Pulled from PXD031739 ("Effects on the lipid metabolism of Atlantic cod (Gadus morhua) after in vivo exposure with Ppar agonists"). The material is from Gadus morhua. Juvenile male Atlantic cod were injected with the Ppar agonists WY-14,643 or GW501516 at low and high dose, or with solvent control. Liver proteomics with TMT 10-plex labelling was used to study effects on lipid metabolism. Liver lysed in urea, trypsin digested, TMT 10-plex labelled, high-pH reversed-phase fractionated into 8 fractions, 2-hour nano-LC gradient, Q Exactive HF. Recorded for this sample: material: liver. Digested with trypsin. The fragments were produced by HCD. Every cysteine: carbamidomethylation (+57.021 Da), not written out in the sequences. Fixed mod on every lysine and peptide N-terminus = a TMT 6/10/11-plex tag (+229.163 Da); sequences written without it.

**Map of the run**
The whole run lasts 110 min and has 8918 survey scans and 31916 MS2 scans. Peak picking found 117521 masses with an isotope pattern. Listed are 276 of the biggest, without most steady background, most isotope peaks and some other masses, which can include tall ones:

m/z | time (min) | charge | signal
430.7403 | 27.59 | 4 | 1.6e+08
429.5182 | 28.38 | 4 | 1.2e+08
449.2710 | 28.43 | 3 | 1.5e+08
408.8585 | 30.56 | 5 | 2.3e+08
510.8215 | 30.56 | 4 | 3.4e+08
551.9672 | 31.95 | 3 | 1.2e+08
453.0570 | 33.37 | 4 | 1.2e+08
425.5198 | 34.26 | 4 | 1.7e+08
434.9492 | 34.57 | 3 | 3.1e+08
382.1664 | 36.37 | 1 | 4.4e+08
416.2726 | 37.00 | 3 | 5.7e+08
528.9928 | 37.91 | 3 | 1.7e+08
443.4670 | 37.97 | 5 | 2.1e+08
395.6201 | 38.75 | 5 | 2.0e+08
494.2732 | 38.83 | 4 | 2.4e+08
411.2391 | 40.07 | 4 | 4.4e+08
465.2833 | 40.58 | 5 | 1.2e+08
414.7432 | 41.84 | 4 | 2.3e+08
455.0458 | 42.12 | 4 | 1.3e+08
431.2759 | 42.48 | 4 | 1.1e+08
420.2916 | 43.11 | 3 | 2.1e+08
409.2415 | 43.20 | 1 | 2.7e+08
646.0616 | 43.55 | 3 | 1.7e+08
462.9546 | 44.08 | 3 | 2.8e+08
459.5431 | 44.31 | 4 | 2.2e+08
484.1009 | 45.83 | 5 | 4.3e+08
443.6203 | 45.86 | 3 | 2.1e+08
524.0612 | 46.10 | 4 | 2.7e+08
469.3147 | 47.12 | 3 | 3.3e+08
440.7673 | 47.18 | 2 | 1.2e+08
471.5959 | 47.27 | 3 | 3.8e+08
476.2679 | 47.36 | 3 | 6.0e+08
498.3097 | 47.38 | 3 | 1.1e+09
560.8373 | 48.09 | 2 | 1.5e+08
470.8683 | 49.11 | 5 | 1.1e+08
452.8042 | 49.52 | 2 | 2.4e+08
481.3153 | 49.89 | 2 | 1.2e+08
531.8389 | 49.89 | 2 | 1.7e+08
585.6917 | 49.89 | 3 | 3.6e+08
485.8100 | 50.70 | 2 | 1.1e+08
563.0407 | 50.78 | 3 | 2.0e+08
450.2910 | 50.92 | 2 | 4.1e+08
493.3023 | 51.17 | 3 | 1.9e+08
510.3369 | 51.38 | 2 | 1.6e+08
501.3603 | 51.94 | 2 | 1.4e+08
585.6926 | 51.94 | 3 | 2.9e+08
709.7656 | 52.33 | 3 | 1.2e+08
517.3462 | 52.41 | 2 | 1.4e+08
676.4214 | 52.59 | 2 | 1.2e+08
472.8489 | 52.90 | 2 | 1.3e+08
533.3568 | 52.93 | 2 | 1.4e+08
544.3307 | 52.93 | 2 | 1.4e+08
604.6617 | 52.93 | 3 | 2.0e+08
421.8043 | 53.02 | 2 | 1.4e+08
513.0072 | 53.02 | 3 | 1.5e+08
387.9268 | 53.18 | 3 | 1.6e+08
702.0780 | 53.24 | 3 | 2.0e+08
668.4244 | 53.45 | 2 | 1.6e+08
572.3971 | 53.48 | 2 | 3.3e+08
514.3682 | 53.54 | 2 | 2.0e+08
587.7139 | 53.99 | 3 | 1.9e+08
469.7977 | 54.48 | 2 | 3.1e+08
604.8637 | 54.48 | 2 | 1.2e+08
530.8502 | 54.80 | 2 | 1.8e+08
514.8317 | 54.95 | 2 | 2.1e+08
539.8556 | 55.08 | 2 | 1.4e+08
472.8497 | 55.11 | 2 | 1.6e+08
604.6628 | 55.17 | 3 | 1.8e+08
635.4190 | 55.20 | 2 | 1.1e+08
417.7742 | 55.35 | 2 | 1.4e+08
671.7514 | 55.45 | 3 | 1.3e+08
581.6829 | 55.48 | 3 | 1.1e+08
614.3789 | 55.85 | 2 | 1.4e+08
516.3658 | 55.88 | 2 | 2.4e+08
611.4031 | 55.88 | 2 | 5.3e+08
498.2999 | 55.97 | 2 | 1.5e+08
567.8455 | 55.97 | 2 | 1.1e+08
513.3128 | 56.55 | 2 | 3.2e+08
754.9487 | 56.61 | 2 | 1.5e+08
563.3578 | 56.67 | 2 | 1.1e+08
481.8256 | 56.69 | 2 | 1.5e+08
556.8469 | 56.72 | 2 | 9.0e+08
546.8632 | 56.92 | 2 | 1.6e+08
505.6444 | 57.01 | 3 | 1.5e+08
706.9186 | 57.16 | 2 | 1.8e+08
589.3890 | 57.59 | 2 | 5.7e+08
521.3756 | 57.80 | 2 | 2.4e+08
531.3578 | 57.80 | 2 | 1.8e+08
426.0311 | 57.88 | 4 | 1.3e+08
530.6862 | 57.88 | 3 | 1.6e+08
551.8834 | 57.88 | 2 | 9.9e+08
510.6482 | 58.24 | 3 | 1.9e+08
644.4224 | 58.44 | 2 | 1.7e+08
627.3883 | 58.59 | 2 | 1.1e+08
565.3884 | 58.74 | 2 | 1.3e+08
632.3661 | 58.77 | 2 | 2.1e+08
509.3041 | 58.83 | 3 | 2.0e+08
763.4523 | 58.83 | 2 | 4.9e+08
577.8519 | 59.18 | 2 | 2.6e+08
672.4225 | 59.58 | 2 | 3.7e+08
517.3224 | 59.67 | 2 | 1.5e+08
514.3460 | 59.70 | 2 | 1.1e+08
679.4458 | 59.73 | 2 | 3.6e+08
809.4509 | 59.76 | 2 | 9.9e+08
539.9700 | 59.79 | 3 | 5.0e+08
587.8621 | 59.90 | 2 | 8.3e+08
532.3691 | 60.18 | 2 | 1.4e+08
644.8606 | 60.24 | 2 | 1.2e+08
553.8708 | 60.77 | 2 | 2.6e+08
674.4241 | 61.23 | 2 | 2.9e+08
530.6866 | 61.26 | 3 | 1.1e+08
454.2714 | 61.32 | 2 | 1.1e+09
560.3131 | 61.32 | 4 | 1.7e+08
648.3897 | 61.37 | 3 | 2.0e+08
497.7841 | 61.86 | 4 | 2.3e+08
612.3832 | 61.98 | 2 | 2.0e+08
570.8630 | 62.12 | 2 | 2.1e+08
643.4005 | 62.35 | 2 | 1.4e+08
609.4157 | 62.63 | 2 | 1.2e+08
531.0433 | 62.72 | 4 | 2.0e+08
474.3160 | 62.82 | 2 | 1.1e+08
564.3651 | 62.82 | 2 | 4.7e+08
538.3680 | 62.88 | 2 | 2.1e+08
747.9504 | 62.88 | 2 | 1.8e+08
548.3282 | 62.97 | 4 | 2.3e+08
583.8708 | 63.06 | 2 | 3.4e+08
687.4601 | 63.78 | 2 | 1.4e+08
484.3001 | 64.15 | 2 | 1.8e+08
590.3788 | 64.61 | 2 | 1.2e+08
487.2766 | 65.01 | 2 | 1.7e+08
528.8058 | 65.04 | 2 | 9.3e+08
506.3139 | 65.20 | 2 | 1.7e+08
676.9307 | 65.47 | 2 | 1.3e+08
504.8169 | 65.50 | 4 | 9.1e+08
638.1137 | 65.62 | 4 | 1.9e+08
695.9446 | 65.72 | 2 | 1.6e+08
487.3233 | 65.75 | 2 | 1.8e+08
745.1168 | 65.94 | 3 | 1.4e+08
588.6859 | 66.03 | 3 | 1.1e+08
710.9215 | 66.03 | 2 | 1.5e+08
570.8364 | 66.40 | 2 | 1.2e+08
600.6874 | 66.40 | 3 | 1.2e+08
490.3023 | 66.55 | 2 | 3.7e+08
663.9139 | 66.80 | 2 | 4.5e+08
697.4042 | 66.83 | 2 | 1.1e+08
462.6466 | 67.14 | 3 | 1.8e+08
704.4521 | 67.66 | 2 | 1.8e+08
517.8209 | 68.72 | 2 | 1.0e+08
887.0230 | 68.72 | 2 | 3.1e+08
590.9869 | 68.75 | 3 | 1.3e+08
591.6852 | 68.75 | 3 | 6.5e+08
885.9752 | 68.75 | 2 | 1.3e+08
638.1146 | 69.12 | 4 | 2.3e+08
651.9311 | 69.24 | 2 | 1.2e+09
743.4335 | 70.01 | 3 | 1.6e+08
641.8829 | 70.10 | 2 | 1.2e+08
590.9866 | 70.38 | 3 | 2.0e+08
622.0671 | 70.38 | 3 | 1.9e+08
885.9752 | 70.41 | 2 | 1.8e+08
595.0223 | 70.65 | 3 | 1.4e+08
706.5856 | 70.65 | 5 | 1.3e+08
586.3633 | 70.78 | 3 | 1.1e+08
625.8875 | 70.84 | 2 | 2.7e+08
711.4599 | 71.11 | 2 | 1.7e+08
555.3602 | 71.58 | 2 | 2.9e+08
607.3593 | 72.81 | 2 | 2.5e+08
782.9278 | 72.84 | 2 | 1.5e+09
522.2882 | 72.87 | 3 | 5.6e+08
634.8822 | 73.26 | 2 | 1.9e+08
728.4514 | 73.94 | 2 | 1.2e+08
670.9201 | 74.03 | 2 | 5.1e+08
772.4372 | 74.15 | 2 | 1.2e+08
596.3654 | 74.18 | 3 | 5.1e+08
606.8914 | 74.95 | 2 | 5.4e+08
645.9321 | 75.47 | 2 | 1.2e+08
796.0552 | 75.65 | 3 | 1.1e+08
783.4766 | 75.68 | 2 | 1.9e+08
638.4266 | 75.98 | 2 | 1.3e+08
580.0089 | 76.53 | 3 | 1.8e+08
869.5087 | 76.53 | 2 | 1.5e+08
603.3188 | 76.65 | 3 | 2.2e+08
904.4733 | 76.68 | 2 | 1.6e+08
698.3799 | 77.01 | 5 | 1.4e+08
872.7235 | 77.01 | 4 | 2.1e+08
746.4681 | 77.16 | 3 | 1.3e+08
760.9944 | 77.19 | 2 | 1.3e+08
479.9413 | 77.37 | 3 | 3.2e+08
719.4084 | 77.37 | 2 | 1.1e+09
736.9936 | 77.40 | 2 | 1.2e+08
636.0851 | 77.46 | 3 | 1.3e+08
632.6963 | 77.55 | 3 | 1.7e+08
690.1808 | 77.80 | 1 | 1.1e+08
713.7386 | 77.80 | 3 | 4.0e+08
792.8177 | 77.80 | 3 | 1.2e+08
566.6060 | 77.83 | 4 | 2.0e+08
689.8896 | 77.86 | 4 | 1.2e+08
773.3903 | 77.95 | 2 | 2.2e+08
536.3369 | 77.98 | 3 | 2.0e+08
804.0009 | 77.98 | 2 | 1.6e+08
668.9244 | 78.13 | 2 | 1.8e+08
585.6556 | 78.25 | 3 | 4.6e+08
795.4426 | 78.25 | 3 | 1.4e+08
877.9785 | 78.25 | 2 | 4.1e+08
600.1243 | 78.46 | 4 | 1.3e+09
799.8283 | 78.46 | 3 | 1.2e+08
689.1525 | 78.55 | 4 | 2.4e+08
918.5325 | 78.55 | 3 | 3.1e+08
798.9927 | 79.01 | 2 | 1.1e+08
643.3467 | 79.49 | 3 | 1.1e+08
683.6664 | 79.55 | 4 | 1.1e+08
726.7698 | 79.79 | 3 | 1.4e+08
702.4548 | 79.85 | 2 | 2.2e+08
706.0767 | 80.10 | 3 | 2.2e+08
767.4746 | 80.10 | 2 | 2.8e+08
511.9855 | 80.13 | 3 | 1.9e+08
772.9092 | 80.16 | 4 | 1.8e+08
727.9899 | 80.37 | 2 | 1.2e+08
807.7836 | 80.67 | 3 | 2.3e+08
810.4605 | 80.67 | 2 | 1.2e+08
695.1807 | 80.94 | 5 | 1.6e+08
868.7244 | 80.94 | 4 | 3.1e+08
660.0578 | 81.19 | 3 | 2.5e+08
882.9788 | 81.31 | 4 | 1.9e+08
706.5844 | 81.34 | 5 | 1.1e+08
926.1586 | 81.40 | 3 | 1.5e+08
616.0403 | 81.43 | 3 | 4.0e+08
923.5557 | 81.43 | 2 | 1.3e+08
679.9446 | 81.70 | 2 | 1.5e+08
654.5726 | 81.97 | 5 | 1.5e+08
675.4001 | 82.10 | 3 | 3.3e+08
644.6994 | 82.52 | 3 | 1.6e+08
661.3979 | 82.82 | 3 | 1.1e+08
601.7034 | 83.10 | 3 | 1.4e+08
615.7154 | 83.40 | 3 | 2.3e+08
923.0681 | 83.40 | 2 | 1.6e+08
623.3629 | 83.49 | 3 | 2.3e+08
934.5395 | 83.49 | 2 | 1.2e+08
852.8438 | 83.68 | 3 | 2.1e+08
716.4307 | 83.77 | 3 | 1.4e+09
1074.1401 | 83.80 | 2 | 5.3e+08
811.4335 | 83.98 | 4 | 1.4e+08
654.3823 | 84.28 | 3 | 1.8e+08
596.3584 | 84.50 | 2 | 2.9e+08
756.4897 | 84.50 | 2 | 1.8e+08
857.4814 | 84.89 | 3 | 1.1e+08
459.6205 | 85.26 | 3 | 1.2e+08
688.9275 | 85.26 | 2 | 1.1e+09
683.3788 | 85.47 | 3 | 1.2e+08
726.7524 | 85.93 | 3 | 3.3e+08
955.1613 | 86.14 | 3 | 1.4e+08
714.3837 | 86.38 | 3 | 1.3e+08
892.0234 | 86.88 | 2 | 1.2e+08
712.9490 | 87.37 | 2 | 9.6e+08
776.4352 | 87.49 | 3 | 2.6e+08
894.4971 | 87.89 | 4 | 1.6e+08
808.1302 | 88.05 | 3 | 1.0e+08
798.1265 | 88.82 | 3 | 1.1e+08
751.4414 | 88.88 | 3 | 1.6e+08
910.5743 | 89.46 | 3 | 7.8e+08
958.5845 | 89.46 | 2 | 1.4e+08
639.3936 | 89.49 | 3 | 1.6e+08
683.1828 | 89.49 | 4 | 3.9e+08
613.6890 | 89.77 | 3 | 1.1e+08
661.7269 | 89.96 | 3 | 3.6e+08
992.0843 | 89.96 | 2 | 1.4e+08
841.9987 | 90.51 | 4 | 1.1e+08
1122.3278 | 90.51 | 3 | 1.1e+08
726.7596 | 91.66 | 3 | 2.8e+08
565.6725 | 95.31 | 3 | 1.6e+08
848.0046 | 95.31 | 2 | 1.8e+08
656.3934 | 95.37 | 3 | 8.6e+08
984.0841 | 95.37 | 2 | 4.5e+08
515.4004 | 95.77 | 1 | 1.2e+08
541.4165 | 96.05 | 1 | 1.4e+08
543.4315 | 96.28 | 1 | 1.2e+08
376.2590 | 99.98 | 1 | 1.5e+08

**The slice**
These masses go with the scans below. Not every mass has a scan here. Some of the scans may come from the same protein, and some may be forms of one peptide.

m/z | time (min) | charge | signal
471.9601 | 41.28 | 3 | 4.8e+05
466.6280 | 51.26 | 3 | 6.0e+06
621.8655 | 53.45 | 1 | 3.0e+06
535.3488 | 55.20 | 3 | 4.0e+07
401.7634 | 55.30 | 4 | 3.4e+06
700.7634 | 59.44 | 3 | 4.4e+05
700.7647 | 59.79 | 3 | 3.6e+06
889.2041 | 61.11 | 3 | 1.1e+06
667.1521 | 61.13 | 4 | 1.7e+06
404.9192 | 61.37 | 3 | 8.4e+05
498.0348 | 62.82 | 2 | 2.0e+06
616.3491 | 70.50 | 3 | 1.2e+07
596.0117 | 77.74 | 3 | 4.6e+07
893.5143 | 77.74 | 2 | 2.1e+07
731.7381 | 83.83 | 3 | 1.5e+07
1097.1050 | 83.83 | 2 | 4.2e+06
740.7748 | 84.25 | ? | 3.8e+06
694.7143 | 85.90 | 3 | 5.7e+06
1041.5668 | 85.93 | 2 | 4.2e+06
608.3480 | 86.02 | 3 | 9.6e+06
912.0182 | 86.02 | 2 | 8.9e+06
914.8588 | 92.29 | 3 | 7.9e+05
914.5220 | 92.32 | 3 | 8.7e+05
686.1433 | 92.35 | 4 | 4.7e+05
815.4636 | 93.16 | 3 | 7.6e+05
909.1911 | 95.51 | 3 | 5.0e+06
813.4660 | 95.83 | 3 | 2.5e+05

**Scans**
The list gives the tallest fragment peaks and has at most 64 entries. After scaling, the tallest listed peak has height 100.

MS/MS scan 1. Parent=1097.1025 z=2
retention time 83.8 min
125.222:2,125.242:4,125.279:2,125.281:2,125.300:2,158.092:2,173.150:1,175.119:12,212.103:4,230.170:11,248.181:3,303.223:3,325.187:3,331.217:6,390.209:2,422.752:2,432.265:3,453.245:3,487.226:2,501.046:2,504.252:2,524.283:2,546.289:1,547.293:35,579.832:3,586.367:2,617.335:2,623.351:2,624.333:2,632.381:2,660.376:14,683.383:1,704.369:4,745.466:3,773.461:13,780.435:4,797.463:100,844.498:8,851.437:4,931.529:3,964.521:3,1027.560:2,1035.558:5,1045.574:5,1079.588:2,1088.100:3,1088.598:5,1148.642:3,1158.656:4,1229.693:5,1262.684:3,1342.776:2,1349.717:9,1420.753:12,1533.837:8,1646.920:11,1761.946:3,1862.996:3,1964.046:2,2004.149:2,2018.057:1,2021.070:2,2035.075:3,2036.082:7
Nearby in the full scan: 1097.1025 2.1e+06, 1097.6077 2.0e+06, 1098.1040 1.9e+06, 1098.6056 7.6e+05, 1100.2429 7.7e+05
Candidate: TTDLLASNLALFSLNSQR 99%
Peaks accounted for: 158.092: y1-NH3, 175.119: y1, 230.170: cleaved tag, 303.223: a1, 331.217: b1, 390.209: y3, 432.265: b2, 487.226: y4-NH3, 504.252: y4, 547.293: b3, 617.335: y5, 632.381: a4, 660.376: b4, 704.369: y6, 745.466: a5, 773.461: b5, 844.498: b6, 851.437: y7, 931.529: b7, 964.521: y8, 1027.560: b8-H2O, 1035.558: y9, 1045.574: b8, 1088.100: parent-H2O++, 1088.598: parent-NH3++, 1148.642: y10, 1158.656: b9, 1229.693: b10, 1262.684: y11, 1342.776: b11, 1349.717: y12, 1420.753: y13, 1533.837: y14, 1646.920: y15, 1761.946: y16, 1862.996: y17

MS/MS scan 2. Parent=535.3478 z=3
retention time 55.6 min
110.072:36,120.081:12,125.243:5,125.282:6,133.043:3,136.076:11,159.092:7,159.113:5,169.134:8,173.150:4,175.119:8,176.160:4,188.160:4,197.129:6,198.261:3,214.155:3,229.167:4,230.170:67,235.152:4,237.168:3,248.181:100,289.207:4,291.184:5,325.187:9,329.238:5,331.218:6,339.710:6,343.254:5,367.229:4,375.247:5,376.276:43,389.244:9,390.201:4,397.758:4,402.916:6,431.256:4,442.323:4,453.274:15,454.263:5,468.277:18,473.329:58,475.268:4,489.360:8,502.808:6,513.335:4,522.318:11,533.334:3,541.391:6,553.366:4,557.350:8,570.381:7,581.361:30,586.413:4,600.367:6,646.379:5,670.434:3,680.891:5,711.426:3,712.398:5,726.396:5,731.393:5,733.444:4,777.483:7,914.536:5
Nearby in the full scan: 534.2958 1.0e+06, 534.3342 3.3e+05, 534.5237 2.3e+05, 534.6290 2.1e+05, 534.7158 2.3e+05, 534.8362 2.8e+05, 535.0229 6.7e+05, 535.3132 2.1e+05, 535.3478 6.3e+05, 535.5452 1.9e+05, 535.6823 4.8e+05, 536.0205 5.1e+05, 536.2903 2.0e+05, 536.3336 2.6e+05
Candidate: THLPVQLIPK 99%
Peaks accounted for: 110.072: immonium H, 230.170: cleaved tag, 237.168: y2++, 291.184: b3++, 325.187: int(PVQ), 331.218: b1, 339.710: b4++, 376.276: y1, 389.244: b5++, 453.274: b6++, 468.277: b2, 473.329: y2, 553.366: a3, 557.350: b8-H2O++, 581.361: b3, 586.413: y3, 777.483: b5

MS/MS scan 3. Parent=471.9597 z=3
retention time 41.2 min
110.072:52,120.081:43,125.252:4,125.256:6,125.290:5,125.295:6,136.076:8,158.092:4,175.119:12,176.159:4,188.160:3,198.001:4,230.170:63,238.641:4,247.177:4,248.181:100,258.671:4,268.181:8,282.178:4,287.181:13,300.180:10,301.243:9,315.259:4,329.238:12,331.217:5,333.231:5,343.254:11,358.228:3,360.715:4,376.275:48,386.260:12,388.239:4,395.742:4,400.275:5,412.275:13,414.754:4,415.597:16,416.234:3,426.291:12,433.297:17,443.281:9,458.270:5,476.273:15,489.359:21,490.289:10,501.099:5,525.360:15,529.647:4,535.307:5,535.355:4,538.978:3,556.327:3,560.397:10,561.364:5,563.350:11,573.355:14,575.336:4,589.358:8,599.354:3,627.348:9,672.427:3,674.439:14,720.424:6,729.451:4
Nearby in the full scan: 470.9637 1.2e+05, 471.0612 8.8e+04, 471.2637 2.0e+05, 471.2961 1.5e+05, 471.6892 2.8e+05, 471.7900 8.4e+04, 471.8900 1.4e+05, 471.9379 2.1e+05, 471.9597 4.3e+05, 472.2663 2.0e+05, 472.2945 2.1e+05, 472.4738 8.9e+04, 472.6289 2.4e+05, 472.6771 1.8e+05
Candidate: LM(+15.99)HLNALK 99%
Peaks accounted for: 110.072: immonium H, 230.170: cleaved tag, 315.259: a1, 343.254: b1, 376.275: y1, 426.291: b2-CH4SO, 489.359: y2, 490.289: b2, 560.397: y3, 563.350: b3-CH4SO, 599.354: a3, 627.348: b3, 674.439: y4

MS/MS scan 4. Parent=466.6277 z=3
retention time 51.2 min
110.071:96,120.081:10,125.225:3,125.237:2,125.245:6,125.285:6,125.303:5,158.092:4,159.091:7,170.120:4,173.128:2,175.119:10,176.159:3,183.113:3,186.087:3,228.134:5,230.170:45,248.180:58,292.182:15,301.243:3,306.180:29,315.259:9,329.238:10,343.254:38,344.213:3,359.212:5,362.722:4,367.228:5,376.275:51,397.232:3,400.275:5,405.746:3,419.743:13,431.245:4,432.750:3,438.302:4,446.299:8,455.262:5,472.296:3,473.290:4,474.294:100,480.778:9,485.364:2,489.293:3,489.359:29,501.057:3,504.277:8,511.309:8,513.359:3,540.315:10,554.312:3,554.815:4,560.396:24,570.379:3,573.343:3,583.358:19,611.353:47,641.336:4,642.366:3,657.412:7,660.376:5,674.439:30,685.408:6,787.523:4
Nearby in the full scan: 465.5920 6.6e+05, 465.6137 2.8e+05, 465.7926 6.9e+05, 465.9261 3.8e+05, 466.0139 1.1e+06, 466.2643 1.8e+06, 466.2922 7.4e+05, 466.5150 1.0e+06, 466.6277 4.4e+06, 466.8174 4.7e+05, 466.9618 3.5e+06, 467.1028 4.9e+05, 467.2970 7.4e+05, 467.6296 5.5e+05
Compared with scan 3, this peptide measures about 16.00 Da lighter. Recurring here: scan 3's b1, y1, y2, y3 and y4. Shifted by that mass: scan 3's b2 to 474.294, b3 to 611.353.
Candidate: LMHLNALK 99%
Peaks accounted for: 110.071: immonium H, 158.092: int(NA-CO), 186.087: int(NA), 228.134: int(LN), 230.170: cleaved tag, 306.180: b3++, 315.259: a1, 343.254: b1, 362.722: b4++, 376.275: y1, 419.743: b5++, 446.299: a2, 455.262: b6++, 474.294: b2, 489.359: y2, 560.396: y3, 583.358: a3, 611.353: b3, 657.412: y4-NH3, 674.439: y4, 787.523: y5

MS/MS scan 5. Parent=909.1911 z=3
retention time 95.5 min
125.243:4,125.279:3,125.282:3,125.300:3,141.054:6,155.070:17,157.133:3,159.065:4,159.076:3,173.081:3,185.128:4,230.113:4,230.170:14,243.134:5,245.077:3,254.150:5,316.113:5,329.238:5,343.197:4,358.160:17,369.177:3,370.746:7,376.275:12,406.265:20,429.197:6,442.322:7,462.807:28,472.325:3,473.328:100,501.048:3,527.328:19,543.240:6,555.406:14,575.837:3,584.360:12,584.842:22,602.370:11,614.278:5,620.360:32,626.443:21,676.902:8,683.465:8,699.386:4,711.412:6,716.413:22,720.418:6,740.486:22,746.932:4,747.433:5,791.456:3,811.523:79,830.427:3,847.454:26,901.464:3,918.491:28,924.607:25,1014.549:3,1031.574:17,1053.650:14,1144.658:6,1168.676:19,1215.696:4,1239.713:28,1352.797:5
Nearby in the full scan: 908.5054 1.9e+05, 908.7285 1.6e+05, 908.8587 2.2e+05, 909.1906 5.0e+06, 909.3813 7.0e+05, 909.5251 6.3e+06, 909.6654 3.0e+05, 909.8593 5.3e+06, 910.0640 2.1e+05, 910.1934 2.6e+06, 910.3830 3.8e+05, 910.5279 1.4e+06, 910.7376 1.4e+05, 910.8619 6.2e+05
Candidate: VLLAGGALEDAISAAIIAMNEPK 99%
Peaks accounted for: 157.133: int(LA-CO), 159.076: int(SA), 185.128: int(LA), 230.113: int(SAA), 230.170: cleaved tag, 243.134: int(LE), 245.077: int(ED), 316.113: int(EDA), 329.238: b1, 343.197: int(AISA), 358.160: int(LED), 376.275: y1, 429.197: int(ALED), 442.322: b2, 473.328: y2, 555.406: b3, 584.360: y3-H2O, 602.370: y3, 626.443: b4, 683.465: b5, 699.386: y4-NH3, 716.413: y4, 740.486: b6, 811.523: b7, 830.427: y5-NH3, 847.454: y5, 901.464: y6-NH3, 918.491: y6, 924.607: b8, 1014.549: y7-NH3, 1031.574: y7, 1053.650: b9, 1144.658: y8, 1168.676: b10, 1215.696: y9, 1239.713: b11, 1352.797: b12

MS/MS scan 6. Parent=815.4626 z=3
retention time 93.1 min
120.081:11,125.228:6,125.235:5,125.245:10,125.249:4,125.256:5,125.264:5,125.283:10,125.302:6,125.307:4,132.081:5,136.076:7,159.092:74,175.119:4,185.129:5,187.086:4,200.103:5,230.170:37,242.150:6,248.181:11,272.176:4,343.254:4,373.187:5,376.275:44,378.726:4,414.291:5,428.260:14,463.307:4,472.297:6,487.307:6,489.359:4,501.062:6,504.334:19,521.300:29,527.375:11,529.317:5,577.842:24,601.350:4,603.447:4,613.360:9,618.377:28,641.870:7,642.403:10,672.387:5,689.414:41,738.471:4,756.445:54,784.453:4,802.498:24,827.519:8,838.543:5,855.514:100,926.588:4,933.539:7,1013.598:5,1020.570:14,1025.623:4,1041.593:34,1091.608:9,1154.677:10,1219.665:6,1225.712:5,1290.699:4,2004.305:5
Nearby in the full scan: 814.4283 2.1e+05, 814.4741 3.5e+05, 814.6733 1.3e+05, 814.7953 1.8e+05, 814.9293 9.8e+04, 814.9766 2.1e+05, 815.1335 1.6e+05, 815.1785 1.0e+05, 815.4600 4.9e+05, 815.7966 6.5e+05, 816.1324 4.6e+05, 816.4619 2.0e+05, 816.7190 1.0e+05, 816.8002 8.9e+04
Candidate: LEGLNVWLAGAASMLANQK 99%
Peaks accounted for: 159.092: immonium W, 185.129: int(LA), 200.103: int(AGA), 230.170: cleaved tag, 242.150: int(LAG), 343.254: b1, 376.275: y1, 472.297: b2, 487.307: y2-NH3, 504.334: y2, 529.317: b3, 601.350: y3-NH3, 618.377: y3, 642.403: b4, 672.387: y4-NH3, 689.414: y4, 756.445: b5, 802.498: y5, 827.519: a6, 855.514: b6, 933.539: y6, 1013.598: a7, 1020.570: y7, 1041.593: b7, 1091.608: y8, 1154.677: b8, 1219.665: y10, 1225.712: b9, 1290.699: y11

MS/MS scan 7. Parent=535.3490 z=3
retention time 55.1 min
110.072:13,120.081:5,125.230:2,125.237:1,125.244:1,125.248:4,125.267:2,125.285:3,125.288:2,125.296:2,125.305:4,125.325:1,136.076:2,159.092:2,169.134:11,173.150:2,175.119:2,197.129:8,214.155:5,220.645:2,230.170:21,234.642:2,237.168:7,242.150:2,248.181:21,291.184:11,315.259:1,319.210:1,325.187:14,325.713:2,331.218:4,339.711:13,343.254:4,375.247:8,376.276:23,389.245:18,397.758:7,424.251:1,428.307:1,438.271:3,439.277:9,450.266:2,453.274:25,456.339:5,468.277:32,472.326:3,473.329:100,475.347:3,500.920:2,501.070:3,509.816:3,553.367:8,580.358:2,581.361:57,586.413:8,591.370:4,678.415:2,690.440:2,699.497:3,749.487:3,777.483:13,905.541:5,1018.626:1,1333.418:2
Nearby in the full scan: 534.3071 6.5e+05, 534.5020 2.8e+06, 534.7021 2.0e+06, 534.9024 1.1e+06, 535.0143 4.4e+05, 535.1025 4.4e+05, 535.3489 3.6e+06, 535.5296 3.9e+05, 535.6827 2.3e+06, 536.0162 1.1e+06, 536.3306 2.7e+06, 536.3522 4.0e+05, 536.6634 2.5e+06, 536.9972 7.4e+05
Same precursor as scan 2. Recurring here: that scan's b4++, b5, b5++, b6++, y1, y2, y2++ and y3.
Candidate: THLPVQLIPK 99%
Peaks accounted for: 110.072: immonium H, 169.134: int(PV-CO), 197.129: int(PV), 214.155: int(QL-CO), 230.170: cleaved tag, 234.642: b2++, 237.168: y2++, 242.150: int(QL), 291.184: b3++, 325.187: int(PVQ), 331.218: b1, 339.711: b4++, 376.276: y1, 389.245: b5++, 438.271: int(LPVQ), 450.266: b2-H2O, 453.274: b6++, 468.277: b2, 473.329: y2, 509.816: b7++, 553.367: a3, 581.361: b3, 586.413: y3, 678.415: b4, 699.497: y4, 749.487: a5, 777.483: b5, 905.541: b6, 1018.626: b7

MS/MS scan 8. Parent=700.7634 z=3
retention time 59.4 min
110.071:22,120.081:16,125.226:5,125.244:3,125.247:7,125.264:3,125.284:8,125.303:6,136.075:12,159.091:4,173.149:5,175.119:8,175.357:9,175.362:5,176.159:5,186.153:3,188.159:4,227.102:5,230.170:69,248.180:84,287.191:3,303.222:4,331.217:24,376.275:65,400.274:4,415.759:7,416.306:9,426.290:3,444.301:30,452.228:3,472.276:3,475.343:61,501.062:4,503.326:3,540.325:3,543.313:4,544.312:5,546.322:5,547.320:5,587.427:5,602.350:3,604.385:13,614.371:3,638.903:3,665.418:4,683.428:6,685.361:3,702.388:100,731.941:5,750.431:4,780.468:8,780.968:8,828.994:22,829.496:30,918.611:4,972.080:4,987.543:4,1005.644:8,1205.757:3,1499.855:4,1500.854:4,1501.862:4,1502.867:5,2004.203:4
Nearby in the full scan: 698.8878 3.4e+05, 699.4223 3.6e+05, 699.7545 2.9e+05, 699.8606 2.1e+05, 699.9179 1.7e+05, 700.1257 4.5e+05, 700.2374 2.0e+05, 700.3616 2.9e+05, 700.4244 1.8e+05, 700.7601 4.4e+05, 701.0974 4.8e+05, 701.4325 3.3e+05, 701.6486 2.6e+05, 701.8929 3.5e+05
Candidate: TIPPWASISANKK 99%
Peaks accounted for: 159.091: immonium W, 230.170: cleaved tag, 303.222: a1, 331.217: b1, 376.275: y1, 416.306: a2, 426.290: b2-H2O, 444.301: b2, 452.228: int(PPWA), 503.326: y5++, 638.903: y8++, 731.941: y9++, 780.468: y10++, 780.968: y10++ isotope, 828.994: y11++, 829.496: y11++ isotope, 918.611: y4, 1005.644: y5, 1205.757: y7

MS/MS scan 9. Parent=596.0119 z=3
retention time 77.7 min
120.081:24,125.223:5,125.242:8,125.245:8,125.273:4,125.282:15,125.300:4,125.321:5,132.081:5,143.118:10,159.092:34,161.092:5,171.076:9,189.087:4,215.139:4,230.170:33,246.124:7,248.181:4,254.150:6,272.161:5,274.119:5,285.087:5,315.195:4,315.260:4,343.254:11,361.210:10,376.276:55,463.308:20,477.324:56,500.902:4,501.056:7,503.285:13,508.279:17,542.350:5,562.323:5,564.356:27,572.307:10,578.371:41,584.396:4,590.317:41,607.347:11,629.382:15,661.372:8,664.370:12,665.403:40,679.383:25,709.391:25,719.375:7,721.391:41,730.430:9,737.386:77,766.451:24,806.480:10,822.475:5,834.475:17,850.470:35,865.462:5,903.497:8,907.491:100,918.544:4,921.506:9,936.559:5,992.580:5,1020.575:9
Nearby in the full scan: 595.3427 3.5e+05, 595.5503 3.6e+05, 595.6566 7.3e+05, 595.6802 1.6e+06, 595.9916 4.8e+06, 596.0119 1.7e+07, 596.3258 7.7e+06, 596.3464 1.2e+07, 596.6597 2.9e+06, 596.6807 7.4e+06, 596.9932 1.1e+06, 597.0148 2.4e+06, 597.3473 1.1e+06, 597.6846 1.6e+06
Candidate: LCSFLGLTSTTK 99%
Peaks accounted for: 120.081: immonium F, 161.092: int(TS-CO), 171.076: int(TS-H2O), 189.087: int(TS), 215.139: int(LT), 230.170: cleaved tag, 254.150: int(GLT-H2O), 272.161: int(GLT), 315.260: a1, 343.254: b1, 376.276: y1, 477.324: y2, 503.285: b2, 562.323: a3, 572.307: b3-H2O, 578.371: y3, 590.317: b3, 665.403: y4, 709.391: a4, 719.375: b4-H2O, 737.386: b4, 766.451: y5, 822.475: a5, 850.470: b5, 907.491: b6, 918.544: y7-H2O, 936.559: y7, 992.580: a7, 1020.575: b7
Likely co-fragmented peptide: MFVGGLSWDTSK [z=3] - 463.308: y2, 508.279: b2, 564.356: y3, 607.347: b3, 664.370: b4, 679.383: y4, 721.391: b5, 834.475: b6, 865.462: y5, 921.506: b7

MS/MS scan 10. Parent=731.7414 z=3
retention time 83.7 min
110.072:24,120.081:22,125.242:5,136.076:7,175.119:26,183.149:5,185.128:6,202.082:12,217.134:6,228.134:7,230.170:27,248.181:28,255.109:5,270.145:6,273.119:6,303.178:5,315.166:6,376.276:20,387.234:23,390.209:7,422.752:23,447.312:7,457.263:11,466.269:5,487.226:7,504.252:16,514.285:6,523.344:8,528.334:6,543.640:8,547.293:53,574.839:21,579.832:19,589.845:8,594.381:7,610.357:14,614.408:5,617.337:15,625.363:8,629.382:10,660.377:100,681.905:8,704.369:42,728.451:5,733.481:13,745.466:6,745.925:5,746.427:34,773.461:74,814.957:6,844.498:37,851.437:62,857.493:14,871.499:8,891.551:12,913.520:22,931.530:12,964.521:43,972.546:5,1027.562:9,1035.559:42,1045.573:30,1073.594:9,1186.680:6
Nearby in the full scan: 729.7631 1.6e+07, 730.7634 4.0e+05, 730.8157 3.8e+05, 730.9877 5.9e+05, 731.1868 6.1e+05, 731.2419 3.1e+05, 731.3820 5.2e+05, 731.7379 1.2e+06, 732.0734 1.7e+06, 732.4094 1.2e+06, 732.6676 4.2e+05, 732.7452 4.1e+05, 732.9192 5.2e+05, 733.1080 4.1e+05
Same neutral mass as scan 1, at another charge and at about the same time. The peaks in common include scan 1's y1, y3, y4, y5, y6, y7, y8 and y9.
Candidate: TTDLLASNLALFSLNSQR 99%
Peaks accounted for: 120.081: immonium F, 175.119: y1, 185.128: int(LA), 202.082: int(SN), 228.134: int(NL), 230.170: cleaved tag, 255.109: int(ASN-H2O), 273.119: int(ASN), 303.178: y2, 315.166: int(SNL), 390.209: y3, 487.226: y4-NH3, 504.252: y4, 547.293: b3, 617.337: y5, 660.377: b4, 704.369: y6, 745.466: a5, 773.461: b5, 814.957: y15-H2O++, 844.498: b6, 851.437: y7, 913.520: b7-H2O, 931.530: b7, 964.521: y8, 1027.562: b8-H2O, 1035.559: y9, 1045.573: b8

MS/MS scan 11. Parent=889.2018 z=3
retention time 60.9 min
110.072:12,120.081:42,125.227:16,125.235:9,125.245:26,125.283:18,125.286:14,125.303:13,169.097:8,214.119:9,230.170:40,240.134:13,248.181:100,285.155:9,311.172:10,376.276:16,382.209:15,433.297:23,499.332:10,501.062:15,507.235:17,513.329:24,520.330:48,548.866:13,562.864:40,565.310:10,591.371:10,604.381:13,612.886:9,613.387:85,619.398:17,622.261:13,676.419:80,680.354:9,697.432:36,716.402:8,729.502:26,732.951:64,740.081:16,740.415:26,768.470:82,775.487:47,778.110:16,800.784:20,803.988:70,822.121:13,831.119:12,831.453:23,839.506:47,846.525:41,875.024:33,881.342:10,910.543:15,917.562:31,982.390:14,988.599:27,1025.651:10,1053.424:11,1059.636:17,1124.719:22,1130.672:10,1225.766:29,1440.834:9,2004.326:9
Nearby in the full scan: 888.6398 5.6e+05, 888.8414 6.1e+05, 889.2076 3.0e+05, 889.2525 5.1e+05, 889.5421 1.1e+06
Candidate: AAKPAGAVTPAAAAAAAAVGVSGK 99%
Peaks accounted for: 169.097: int(PA), 214.119: int(AAA), 230.170: cleaved tag, 240.134: int(PAA), 285.155: int(AAAA), 311.172: int(PAAA), 376.276: y1, 382.209: int(PAAAA), 433.297: y2, 513.329: b7++, 520.330: y3, 562.864: b8++, 604.381: b9-H2O++, 613.387: b9++, 619.398: y4, 676.419: y5, 697.432: b11++, 729.502: b3, 732.951: b12++, 768.470: b13++, 775.487: y6, 803.988: b14++, 839.506: b15++, 846.525: y7, 875.024: b16++, 910.543: b17++, 917.562: y8, 988.599: y9, 1025.651: b7, 1059.636: y10, 1124.719: b8, 1130.672: y11, 1225.766: b9, 1440.834: y15

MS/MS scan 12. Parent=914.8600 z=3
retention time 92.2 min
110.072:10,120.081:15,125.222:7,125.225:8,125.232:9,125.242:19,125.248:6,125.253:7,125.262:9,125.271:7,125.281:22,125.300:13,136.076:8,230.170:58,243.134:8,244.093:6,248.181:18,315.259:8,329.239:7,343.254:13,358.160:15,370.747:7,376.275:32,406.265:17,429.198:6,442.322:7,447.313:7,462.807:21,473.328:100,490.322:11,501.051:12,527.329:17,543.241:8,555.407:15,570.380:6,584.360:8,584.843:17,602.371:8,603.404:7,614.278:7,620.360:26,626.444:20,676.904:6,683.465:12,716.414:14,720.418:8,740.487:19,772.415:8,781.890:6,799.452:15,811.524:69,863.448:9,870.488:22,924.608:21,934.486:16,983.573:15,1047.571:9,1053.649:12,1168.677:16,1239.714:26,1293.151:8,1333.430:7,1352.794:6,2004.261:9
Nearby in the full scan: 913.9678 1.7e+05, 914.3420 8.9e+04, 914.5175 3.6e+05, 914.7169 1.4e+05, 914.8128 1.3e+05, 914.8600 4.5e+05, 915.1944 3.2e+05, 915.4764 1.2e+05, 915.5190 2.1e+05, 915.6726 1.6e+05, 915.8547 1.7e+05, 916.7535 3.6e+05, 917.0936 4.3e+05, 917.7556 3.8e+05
Candidate: VLLAGGALEDAISAAIIAM(+15.99)NEPK picked at isotope +1 99%
Peaks accounted for: 230.170: cleaved tag, 243.134: int(LE), 244.093: int(NE), 329.239: b1, 358.160: int(LED), 376.275: y1, 429.198: int(ALED), 442.322: b2, 473.328: y2, 555.407: b3, 584.360: y3-H2O, 602.371: y3, 626.444: b4, 683.465: b5, 716.414: y4, 740.487: b6, 799.452: y5-CH4SO, 811.524: b7, 863.448: y5, 870.488: y6-CH4SO, 924.608: b8, 934.486: y6, 983.573: y7-CH4SO, 1047.571: y7, 1053.649: b9, 1168.677: b10, 1239.714: b11, 1352.794: b12

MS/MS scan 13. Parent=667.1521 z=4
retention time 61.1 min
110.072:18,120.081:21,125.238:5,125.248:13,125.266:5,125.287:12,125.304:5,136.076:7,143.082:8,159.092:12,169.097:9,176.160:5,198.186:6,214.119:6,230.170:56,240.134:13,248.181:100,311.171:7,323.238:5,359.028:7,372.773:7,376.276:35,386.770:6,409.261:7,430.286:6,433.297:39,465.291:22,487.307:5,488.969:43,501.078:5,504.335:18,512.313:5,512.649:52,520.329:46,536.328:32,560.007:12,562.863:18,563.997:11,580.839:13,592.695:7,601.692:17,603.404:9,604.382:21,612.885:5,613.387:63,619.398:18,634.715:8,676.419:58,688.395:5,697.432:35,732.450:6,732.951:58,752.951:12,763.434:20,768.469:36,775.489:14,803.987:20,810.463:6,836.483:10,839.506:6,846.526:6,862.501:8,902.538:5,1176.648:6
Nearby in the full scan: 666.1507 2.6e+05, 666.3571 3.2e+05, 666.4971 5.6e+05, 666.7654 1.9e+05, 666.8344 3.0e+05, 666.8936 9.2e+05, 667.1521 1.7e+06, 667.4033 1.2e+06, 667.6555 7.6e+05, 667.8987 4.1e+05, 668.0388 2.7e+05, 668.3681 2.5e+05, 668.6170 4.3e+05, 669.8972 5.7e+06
Same neutral mass as scan 11, at another charge and at about the same time. Shared peaks include scan 11's b15++, y1, y2, y3, y4, y5, y6 and y7.
Candidate: AAKPAGAVTPAAAAAAAAVGVSGK 99%
Peaks accounted for: 143.082: int(AA), 169.097: int(PA), 214.119: int(AAA), 230.170: cleaved tag, 240.134: int(PAA), 311.171: int(PAAA), 376.276: y1, 433.297: y2, 520.329: y3, 562.863: b8++, 604.382: b9-H2O++, 613.387: b9++, 619.398: y4, 676.419: y5, 697.432: b11++, 732.951: b12++, 768.469: b13++, 775.489: y6, 803.987: b14++, 839.506: b15++, 846.526: y7

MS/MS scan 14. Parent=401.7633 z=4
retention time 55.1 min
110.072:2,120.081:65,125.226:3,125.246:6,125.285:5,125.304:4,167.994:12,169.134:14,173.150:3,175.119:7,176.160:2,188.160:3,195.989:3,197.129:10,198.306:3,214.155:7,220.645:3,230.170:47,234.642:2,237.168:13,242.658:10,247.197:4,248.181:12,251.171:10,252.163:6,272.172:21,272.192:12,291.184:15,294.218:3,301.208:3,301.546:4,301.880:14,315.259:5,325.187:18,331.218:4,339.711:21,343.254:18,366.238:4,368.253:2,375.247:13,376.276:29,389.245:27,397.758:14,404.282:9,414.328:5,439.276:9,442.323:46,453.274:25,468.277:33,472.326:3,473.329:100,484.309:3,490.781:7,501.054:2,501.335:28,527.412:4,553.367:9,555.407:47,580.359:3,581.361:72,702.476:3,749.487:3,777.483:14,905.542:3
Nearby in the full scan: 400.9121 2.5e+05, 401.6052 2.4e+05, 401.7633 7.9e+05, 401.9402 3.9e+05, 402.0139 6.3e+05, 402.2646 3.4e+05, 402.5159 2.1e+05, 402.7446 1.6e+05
The same neutral mass as scan 7, at another charge and at about the same time. The peaks in common include scan 7's b4++, b5, b5++, b6, b6++, y1, y2 and y2++.
Candidate: THLPVQLIPK 99%
Peaks accounted for: 110.072: immonium H, 169.134: int(PV-CO), 197.129: int(PV), 230.170: cleaved tag, 234.642: b2++, 237.168: y2++, 291.184: b3++, 325.187: int(PVQ), 331.218: b1, 339.711: b4++, 376.276: y1, 389.245: b5++, 453.274: b6++, 468.277: b2, 473.329: y2, 553.367: a3, 581.361: b3, 749.487: a5, 777.483: b5, 905.542: b6

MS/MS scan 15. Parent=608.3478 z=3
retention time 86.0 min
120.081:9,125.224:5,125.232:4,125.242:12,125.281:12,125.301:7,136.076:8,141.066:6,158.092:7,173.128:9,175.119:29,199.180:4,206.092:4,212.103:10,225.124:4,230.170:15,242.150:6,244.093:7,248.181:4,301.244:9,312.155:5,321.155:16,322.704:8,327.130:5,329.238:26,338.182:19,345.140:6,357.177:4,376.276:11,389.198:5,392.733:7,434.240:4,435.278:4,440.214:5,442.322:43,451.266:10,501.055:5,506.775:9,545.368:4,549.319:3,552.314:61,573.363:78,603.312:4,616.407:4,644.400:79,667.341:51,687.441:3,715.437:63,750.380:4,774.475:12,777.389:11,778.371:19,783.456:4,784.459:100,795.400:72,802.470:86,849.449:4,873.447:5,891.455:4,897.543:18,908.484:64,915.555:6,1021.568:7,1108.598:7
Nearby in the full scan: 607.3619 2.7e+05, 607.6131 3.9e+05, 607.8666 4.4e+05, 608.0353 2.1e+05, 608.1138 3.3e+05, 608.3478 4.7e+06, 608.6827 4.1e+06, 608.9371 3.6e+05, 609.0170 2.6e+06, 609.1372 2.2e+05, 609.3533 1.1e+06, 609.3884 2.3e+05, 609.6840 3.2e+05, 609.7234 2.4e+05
Candidate: VLMAASILQDTLYR 99%
Peaks accounted for: 136.076: immonium Y, 158.092: y1-NH3, 175.119: y1, 230.170: cleaved tag, 242.150: int(LQ), 244.093: int(QD), 301.244: a1, 321.155: y2-NH3, 327.130: int(QDT-H2O), 329.238: b1, 338.182: y2, 345.140: int(QDT), 357.177: int(LQD), 389.198: y6-H2O++, 434.240: y3-NH3, 442.322: b2, 451.266: y3, 545.368: a3, 552.314: y4, 573.363: b3, 616.407: a4, 644.400: b4, 667.341: y5, 687.441: a5, 715.437: b5, 774.475: a6, 777.389: y6-H2O, 778.371: y6-NH3, 784.459: b6-H2O, 795.400: y6, 802.470: b6, 891.455: y7-NH3, 897.543: b7-H2O, 908.484: y7, 915.555: b7, 1021.568: y8, 1108.598: y9

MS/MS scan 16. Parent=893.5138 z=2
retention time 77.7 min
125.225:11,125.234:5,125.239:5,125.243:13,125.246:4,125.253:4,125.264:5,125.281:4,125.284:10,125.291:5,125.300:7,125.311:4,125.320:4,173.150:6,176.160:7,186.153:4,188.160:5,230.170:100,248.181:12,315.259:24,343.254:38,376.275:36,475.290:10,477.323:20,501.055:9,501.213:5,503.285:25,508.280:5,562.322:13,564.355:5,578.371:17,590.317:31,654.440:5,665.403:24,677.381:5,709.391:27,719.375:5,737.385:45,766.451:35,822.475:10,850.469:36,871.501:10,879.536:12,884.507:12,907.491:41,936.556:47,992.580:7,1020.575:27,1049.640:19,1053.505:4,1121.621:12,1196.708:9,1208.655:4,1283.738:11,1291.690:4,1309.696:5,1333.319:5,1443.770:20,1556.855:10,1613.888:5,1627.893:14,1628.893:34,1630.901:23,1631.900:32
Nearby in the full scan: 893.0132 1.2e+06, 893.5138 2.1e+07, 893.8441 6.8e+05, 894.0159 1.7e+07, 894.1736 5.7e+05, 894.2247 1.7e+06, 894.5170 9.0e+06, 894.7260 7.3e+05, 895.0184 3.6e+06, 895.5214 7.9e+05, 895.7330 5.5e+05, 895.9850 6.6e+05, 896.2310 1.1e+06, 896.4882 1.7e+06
Same neutral mass as scan 9, in a different charge state and at about the same time. Recurring here: that scan's b6, b7, y1, y2, y3, y4, y5 and y7.
Candidate: LCSFLGLTSTTK 99%
Peaks accounted for: 230.170: cleaved tag, 315.259: a1, 343.254: b1, 376.275: y1, 475.290: a2, 477.323: y2, 503.285: b2, 562.322: a3, 578.371: y3, 590.317: b3, 665.403: y4, 709.391: a4, 719.375: b4-H2O, 737.385: b4, 766.451: y5, 822.475: a5, 850.469: b5, 879.536: y6, 884.507: parent-H2O++, 907.491: b6, 936.556: y7, 992.580: a7, 1020.575: b7, 1049.640: y8, 1121.621: b8, 1196.708: y9, 1208.655: b9, 1283.738: y10, 1291.690: b10-H2O, 1309.696: b10, 1443.770: y11

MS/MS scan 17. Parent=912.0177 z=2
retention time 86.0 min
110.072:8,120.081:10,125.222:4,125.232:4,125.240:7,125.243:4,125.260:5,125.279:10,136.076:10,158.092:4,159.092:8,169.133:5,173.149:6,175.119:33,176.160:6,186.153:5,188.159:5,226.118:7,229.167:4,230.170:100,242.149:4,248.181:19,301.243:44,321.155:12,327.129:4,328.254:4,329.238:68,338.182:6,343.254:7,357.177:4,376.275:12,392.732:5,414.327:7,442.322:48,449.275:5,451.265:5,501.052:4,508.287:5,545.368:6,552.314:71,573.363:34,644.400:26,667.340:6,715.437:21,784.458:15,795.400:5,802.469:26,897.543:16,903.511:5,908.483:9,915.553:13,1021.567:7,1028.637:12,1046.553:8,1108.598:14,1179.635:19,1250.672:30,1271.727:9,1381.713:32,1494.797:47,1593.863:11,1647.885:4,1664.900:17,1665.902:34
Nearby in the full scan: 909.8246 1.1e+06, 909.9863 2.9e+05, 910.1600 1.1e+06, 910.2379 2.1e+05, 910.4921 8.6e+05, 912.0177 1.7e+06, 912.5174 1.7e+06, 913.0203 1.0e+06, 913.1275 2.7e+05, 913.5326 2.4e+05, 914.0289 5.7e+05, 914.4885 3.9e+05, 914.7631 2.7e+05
The same neutral mass as scan 15, at another charge and at about the same time. Shared peaks include that scan's y2, y3, y4, y5, y6, y7, y8 and y9.
Candidate: VLMAASILQDTLYR 99%
Peaks accounted for: 136.076: immonium Y, 158.092: y1-NH3, 175.119: y1, 230.170: cleaved tag, 242.149: int(LQ), 301.243: a1, 321.155: y2-NH3, 329.238: b1, 338.182: y2, 357.177: int(LQD), 414.327: a2, 442.322: b2, 451.265: y3, 545.368: a3, 552.314: y4, 573.363: b3, 644.400: b4, 667.340: y5, 715.437: b5, 784.458: b6-H2O, 795.400: y6, 802.469: b6, 897.543: b7-H2O, 903.511: parent-NH3++, 908.483: y7, 915.553: b7, 1021.567: y8, 1028.637: b8, 1108.598: y9, 1179.635: y10, 1250.672: y11, 1271.727: b10, 1381.713: y12, 1494.797: y13

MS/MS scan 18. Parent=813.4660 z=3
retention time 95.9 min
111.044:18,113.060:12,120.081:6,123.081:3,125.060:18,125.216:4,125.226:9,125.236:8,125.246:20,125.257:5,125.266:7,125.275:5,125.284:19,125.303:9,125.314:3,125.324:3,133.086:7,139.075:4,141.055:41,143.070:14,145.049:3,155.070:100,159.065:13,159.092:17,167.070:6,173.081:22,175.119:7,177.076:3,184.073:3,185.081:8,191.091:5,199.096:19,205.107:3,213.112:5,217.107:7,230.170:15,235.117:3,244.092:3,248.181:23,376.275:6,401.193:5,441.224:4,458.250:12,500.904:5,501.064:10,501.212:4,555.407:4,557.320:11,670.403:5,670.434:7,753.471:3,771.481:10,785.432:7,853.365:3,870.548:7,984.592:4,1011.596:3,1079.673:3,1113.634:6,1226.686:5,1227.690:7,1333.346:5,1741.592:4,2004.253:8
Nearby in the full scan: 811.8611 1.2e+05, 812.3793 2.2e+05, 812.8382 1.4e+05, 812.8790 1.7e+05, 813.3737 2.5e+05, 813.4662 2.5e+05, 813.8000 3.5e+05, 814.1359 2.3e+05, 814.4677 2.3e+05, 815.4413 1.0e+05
Candidate: LVLDTVNEVGSALLDLVPWR 99%
Peaks accounted for: 159.092: immonium W, 175.119: y1, 230.170: cleaved tag, 441.224: y3-NH3, 458.250: y3, 555.407: b3, 557.320: y4, 670.403: y5, 670.434: b4, 753.471: b5-H2O, 771.481: b5, 785.432: y6, 870.548: b6, 984.592: b7, 1011.596: y8, 1113.634: b8, 1226.686: y11, 1227.690: y11 isotope

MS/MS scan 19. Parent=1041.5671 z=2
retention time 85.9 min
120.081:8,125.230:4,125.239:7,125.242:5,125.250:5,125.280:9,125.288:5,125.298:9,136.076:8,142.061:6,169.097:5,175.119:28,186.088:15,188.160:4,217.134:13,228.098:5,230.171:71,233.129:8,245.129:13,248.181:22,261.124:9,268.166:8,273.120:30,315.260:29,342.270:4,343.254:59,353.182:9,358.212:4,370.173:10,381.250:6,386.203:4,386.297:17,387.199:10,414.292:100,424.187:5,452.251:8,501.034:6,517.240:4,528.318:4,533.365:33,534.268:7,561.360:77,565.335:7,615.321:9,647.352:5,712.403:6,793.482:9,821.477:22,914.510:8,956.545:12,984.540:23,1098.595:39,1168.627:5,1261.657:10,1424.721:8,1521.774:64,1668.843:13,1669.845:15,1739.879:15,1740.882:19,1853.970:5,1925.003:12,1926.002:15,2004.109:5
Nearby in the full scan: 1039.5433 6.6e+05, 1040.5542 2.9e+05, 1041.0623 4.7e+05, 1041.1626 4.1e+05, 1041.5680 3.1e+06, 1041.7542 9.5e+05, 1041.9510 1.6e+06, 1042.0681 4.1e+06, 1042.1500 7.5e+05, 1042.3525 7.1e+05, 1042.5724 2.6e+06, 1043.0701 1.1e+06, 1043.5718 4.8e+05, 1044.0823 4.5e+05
Candidate: LAFPYYPSPAVLFPDR 99%
Peaks accounted for: 120.081: immonium F, 136.076: immonium Y, 169.097: int(PA), 175.119: y1, 217.134: int(FP-CO), 230.171: cleaved tag, 233.129: int(PY-CO), 245.129: int(FP), 261.124: int(PY), 268.166: int(PAV), 273.120: y2-NH3, 315.260: a1, 343.254: b1, 353.182: int(PSPA), 358.212: int(LFP), 370.173: y3-NH3, 381.250: int(PAVL), 386.297: a2, 387.199: y3, 414.292: b2, 424.187: int(PYY), 452.251: int(PSPAV), 517.240: y4-NH3, 528.318: int(PAVLF), 533.365: a3, 534.268: y4, 561.360: b3, 565.335: int(PSPAVL), 647.352: y5, 793.482: a5, 821.477: b5, 914.510: y8, 956.545: a6, 984.540: b6, 1098.595: y10, 1168.627: b8, 1261.657: y11, 1424.721: y12, 1521.774: y13, 1668.843: y14, 1669.845: y14 isotope, 1739.879: y15, 1740.882: y15 isotope

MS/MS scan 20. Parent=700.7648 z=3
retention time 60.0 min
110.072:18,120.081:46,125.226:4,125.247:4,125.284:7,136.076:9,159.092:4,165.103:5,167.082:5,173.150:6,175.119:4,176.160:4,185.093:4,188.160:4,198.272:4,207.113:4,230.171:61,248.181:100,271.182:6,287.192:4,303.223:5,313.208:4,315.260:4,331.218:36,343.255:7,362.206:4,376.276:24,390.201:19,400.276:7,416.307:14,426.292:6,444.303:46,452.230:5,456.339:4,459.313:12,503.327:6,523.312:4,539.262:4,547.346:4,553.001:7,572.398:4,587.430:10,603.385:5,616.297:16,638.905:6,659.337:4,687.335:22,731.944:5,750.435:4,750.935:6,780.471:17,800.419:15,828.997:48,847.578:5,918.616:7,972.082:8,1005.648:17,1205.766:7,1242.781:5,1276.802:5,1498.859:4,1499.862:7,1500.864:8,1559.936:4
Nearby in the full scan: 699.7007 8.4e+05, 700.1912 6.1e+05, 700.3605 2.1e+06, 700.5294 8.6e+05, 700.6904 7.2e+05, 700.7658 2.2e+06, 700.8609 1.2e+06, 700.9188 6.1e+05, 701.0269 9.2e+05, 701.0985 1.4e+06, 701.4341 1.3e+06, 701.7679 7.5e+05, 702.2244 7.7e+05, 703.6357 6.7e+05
The same precursor as scan 8. Shared peaks include that scan's y4, y5, y5++, y7, y8++, y9++, y10++ and y11++.
Candidate: TIPPWASISANKK 99%
Peaks accounted for: 159.092: immonium W, 230.171: cleaved tag, 303.223: a1, 331.218: b1, 376.276: y1, 416.307: a2, 426.292: b2-H2O, 444.303: b2, 452.230: int(PPWA), 503.327: y5++, 539.262: int(PPWAS), 553.001: y11+++, 603.385: y7++, 638.905: y8++, 731.944: y9++, 780.471: y10++, 828.997: y11++, 847.578: y3, 918.616: y4, 1005.648: y5, 1205.766: y7, 1276.802: y8, 1559.936: y10

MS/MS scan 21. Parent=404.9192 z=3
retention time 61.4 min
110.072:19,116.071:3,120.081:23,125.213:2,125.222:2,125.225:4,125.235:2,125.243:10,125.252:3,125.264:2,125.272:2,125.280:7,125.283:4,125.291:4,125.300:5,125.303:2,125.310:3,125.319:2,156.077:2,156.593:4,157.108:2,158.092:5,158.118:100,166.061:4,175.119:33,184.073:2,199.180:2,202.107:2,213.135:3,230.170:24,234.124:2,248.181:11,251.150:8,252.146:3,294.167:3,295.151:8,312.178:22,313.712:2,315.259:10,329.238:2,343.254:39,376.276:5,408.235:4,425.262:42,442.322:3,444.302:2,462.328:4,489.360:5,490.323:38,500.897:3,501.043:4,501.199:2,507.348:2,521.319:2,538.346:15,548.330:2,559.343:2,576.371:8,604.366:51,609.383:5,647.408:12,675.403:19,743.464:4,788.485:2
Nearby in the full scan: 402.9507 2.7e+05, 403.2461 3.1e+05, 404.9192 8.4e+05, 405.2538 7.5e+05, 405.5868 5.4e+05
Candidate: LFNALLHR 99%
Peaks accounted for: 110.072: immonium H, 120.081: immonium F, 156.593: y2++, 157.108: y1-H2O, 158.092: y1-NH3, 175.119: y1, 213.135: y3++, 230.170: cleaved tag, 251.150: int(LH), 294.167: y2-H2O, 295.151: y2-NH3, 312.178: y2, 315.259: a1, 343.254: b1, 408.235: y3-NH3, 425.262: y3, 462.328: a2, 490.323: b2, 521.319: y4-NH3, 538.346: y4, 576.371: a3, 604.366: b3, 609.383: y5, 647.408: a4, 675.403: b4, 788.485: b5

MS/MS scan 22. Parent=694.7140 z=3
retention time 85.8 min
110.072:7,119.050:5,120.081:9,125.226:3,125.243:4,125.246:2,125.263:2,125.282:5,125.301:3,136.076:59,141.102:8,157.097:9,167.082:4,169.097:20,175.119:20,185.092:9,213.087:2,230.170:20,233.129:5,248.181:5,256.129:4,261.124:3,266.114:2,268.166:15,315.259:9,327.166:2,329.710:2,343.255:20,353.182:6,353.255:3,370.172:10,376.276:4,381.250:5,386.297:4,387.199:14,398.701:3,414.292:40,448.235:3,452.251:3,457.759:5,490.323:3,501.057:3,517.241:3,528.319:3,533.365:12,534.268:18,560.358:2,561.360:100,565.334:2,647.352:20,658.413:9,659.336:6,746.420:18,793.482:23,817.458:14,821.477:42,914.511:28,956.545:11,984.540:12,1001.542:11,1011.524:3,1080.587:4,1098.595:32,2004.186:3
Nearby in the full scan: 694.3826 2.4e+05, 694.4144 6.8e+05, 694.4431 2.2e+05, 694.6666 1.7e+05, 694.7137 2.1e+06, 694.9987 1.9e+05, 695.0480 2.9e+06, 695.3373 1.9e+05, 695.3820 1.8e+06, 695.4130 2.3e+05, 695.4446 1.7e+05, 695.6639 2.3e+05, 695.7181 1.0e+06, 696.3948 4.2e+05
Same neutral mass as scan 19, in a different charge state and at about the same time. Shared peaks include scan 19's b5, b6, y1, y3, y4, y5, y8 and y10.
Candidate: LAFPYYPSPAVLFPDR 99%
Peaks accounted for: 120.081: immonium F, 136.076: immonium Y, 141.102: int(PA-CO), 157.097: int(PS-CO), 167.082: int(PS-H2O), 169.097: int(PA), 175.119: y1, 185.092: int(PS), 213.087: int(PD), 230.170: cleaved tag, 233.129: int(PY-CO), 256.129: int(SPA), 261.124: int(PY), 268.166: int(PAV), 315.259: a1, 343.255: b1, 353.182: int(PSPA), 370.172: y3-NH3, 381.250: int(PAVL), 386.297: a2, 387.199: y3, 414.292: b2, 452.251: int(PSPAV), 457.759: y8++, 517.241: y4-NH3, 528.319: int(PAVLF), 533.365: a3, 534.268: y4, 561.360: b3, 565.334: int(PSPAVL), 647.352: y5, 658.413: b4, 746.420: y6, 793.482: a5, 817.458: y7, 821.477: b5, 914.511: y8, 956.545: a6, 984.540: b6, 1001.542: y9, 1080.587: y10-H2O, 1098.595: y10

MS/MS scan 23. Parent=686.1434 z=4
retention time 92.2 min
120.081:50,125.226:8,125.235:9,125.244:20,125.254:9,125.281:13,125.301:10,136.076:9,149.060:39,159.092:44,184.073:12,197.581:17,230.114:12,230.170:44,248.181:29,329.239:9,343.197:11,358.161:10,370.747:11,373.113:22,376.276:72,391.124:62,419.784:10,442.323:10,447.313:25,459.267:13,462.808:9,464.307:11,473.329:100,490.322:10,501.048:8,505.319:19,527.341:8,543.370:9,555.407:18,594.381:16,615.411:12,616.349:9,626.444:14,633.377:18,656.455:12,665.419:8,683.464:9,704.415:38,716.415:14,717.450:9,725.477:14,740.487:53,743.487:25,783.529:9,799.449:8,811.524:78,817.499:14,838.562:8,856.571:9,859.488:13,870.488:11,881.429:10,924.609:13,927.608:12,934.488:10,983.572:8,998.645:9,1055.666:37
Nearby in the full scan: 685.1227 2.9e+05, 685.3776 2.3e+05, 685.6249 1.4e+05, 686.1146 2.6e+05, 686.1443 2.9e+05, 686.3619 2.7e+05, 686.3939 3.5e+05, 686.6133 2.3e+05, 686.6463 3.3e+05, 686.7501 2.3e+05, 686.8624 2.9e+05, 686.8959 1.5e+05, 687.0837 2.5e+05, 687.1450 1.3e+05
Compared with scan 5, this peptide measures about 15.99 Da heavier. Recurring here: scan 5's b4, b5, b6, b7, b8, y1, y2 and y4. Shifted by that mass: scan 5's y6 to 934.488.
Candidate: VLLAGGALEDAISAAIIAM(+15.99)NEPK 99%
Peaks accounted for: 230.114: int(SAA), 230.170: cleaved tag, 329.239: b1, 343.197: int(AISA), 358.161: int(LED), 376.276: y1, 442.323: b2, 473.329: y2, 555.407: b3, 616.349: y9++, 626.444: b4, 683.464: b5, 716.415: y4, 740.487: b6, 783.529: a7, 799.449: y5-CH4SO, 811.524: b7, 870.488: y6-CH4SO, 924.609: b8, 934.488: y6, 983.572: y7-CH4SO

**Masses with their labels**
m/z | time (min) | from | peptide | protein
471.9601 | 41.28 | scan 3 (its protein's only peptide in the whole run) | LM(+15.99)HLNALK | ifi30a (rests on one peptide)
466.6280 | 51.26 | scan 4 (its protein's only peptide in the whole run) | LMHLNALK | ifi30a (rests on one peptide)
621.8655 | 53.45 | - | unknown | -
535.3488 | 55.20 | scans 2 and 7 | THLPVQLIPK | Sulfotransferase (A0A8C4ZSI2)
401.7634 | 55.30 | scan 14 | THLPVQLIPK | Sulfotransferase (A0A8C4ZSI2)
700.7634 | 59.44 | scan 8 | TIPPWASISANKK | HP1BP3
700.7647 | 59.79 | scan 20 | TIPPWASISANKK | HP1BP3
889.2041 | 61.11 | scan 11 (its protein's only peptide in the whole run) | AAKPAGAVTPAAAAAAAAVGVSGK | Calpastatin (A0A8C4ZAQ1) (rests on one peptide)
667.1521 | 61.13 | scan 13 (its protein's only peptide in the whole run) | AAKPAGAVTPAAAAAAAAVGVSGK | Calpastatin (A0A8C4ZAQ1) (rests on one peptide)
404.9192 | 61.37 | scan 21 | LFNALLHR | a variant or close relative of Microtubule-actin cross-linking factor 1 (A0A8C5BX99)
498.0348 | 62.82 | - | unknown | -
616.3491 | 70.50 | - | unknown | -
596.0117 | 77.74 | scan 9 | LCSFLGLTSTTK | Sulfotransferase (A0A8C4ZSI2)
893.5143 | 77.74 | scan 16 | LCSFLGLTSTTK | Sulfotransferase (A0A8C4ZSI2)
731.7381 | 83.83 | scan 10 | TTDLLASNLALFSLNSQR | psmb13a
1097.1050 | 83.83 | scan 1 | TTDLLASNLALFSLNSQR | psmb13a
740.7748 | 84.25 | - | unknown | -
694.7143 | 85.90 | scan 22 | LAFPYYPSPAVLFPDR | HP1BP3
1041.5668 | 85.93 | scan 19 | LAFPYYPSPAVLFPDR | HP1BP3
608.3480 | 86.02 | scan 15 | VLMAASILQDTLYR | psmb13a
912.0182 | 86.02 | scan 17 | VLMAASILQDTLYR | psmb13a
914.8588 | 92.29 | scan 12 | VLLAGGALEDAISAAIIAM(+15.99)NEPK picked at isotope +1 | HP1BP3
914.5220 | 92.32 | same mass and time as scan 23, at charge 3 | VLLAGGALEDAISAAIIAM(+15.99)NEPK | HP1BP3
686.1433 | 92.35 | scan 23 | VLLAGGALEDAISAAIIAM(+15.99)NEPK | HP1BP3
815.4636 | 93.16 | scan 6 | LEGLNVWLAGAASMLANQK | Microtubule-actin cross-linking factor 1 (A0A8C5BX99)
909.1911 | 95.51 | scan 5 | VLLAGGALEDAISAAIIAMNEPK | HP1BP3
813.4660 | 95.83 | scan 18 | LVLDTVNEVGSALLDLVPWR | Microtubule-actin cross-linking factor 1 (A0A8C5BX99)

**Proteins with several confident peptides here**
- Scans 1, 10, 15 and 17: 2 peptides of proteasome endopeptidase complex (psmb13a, A0A8C5FP50). These scans cover residues 192-209 and 213-226 of its 371 residues.
- Scans 2, 7, 9, 14 and 16: 2 peptides of Sulfotransferase (LOC115558191, A0A8C4ZSI2). These scans cover residues 90-99 and 191-202 of its 277 residues.
- Scans 5, 8, 12, 19, 20, 22 and 23: 3 peptides of Heterochromatin protein 1-binding protein 3 (HP1BP3, A0A8C5CU76). These scans cover residues 142-154, 334-356 and 410-425 of its 627 residues.
- Scans 6, 18 and 21: 3 peptides of Microtubule-actin cross-linking factor 1 (A0A8C5BX99) or of its close relatives.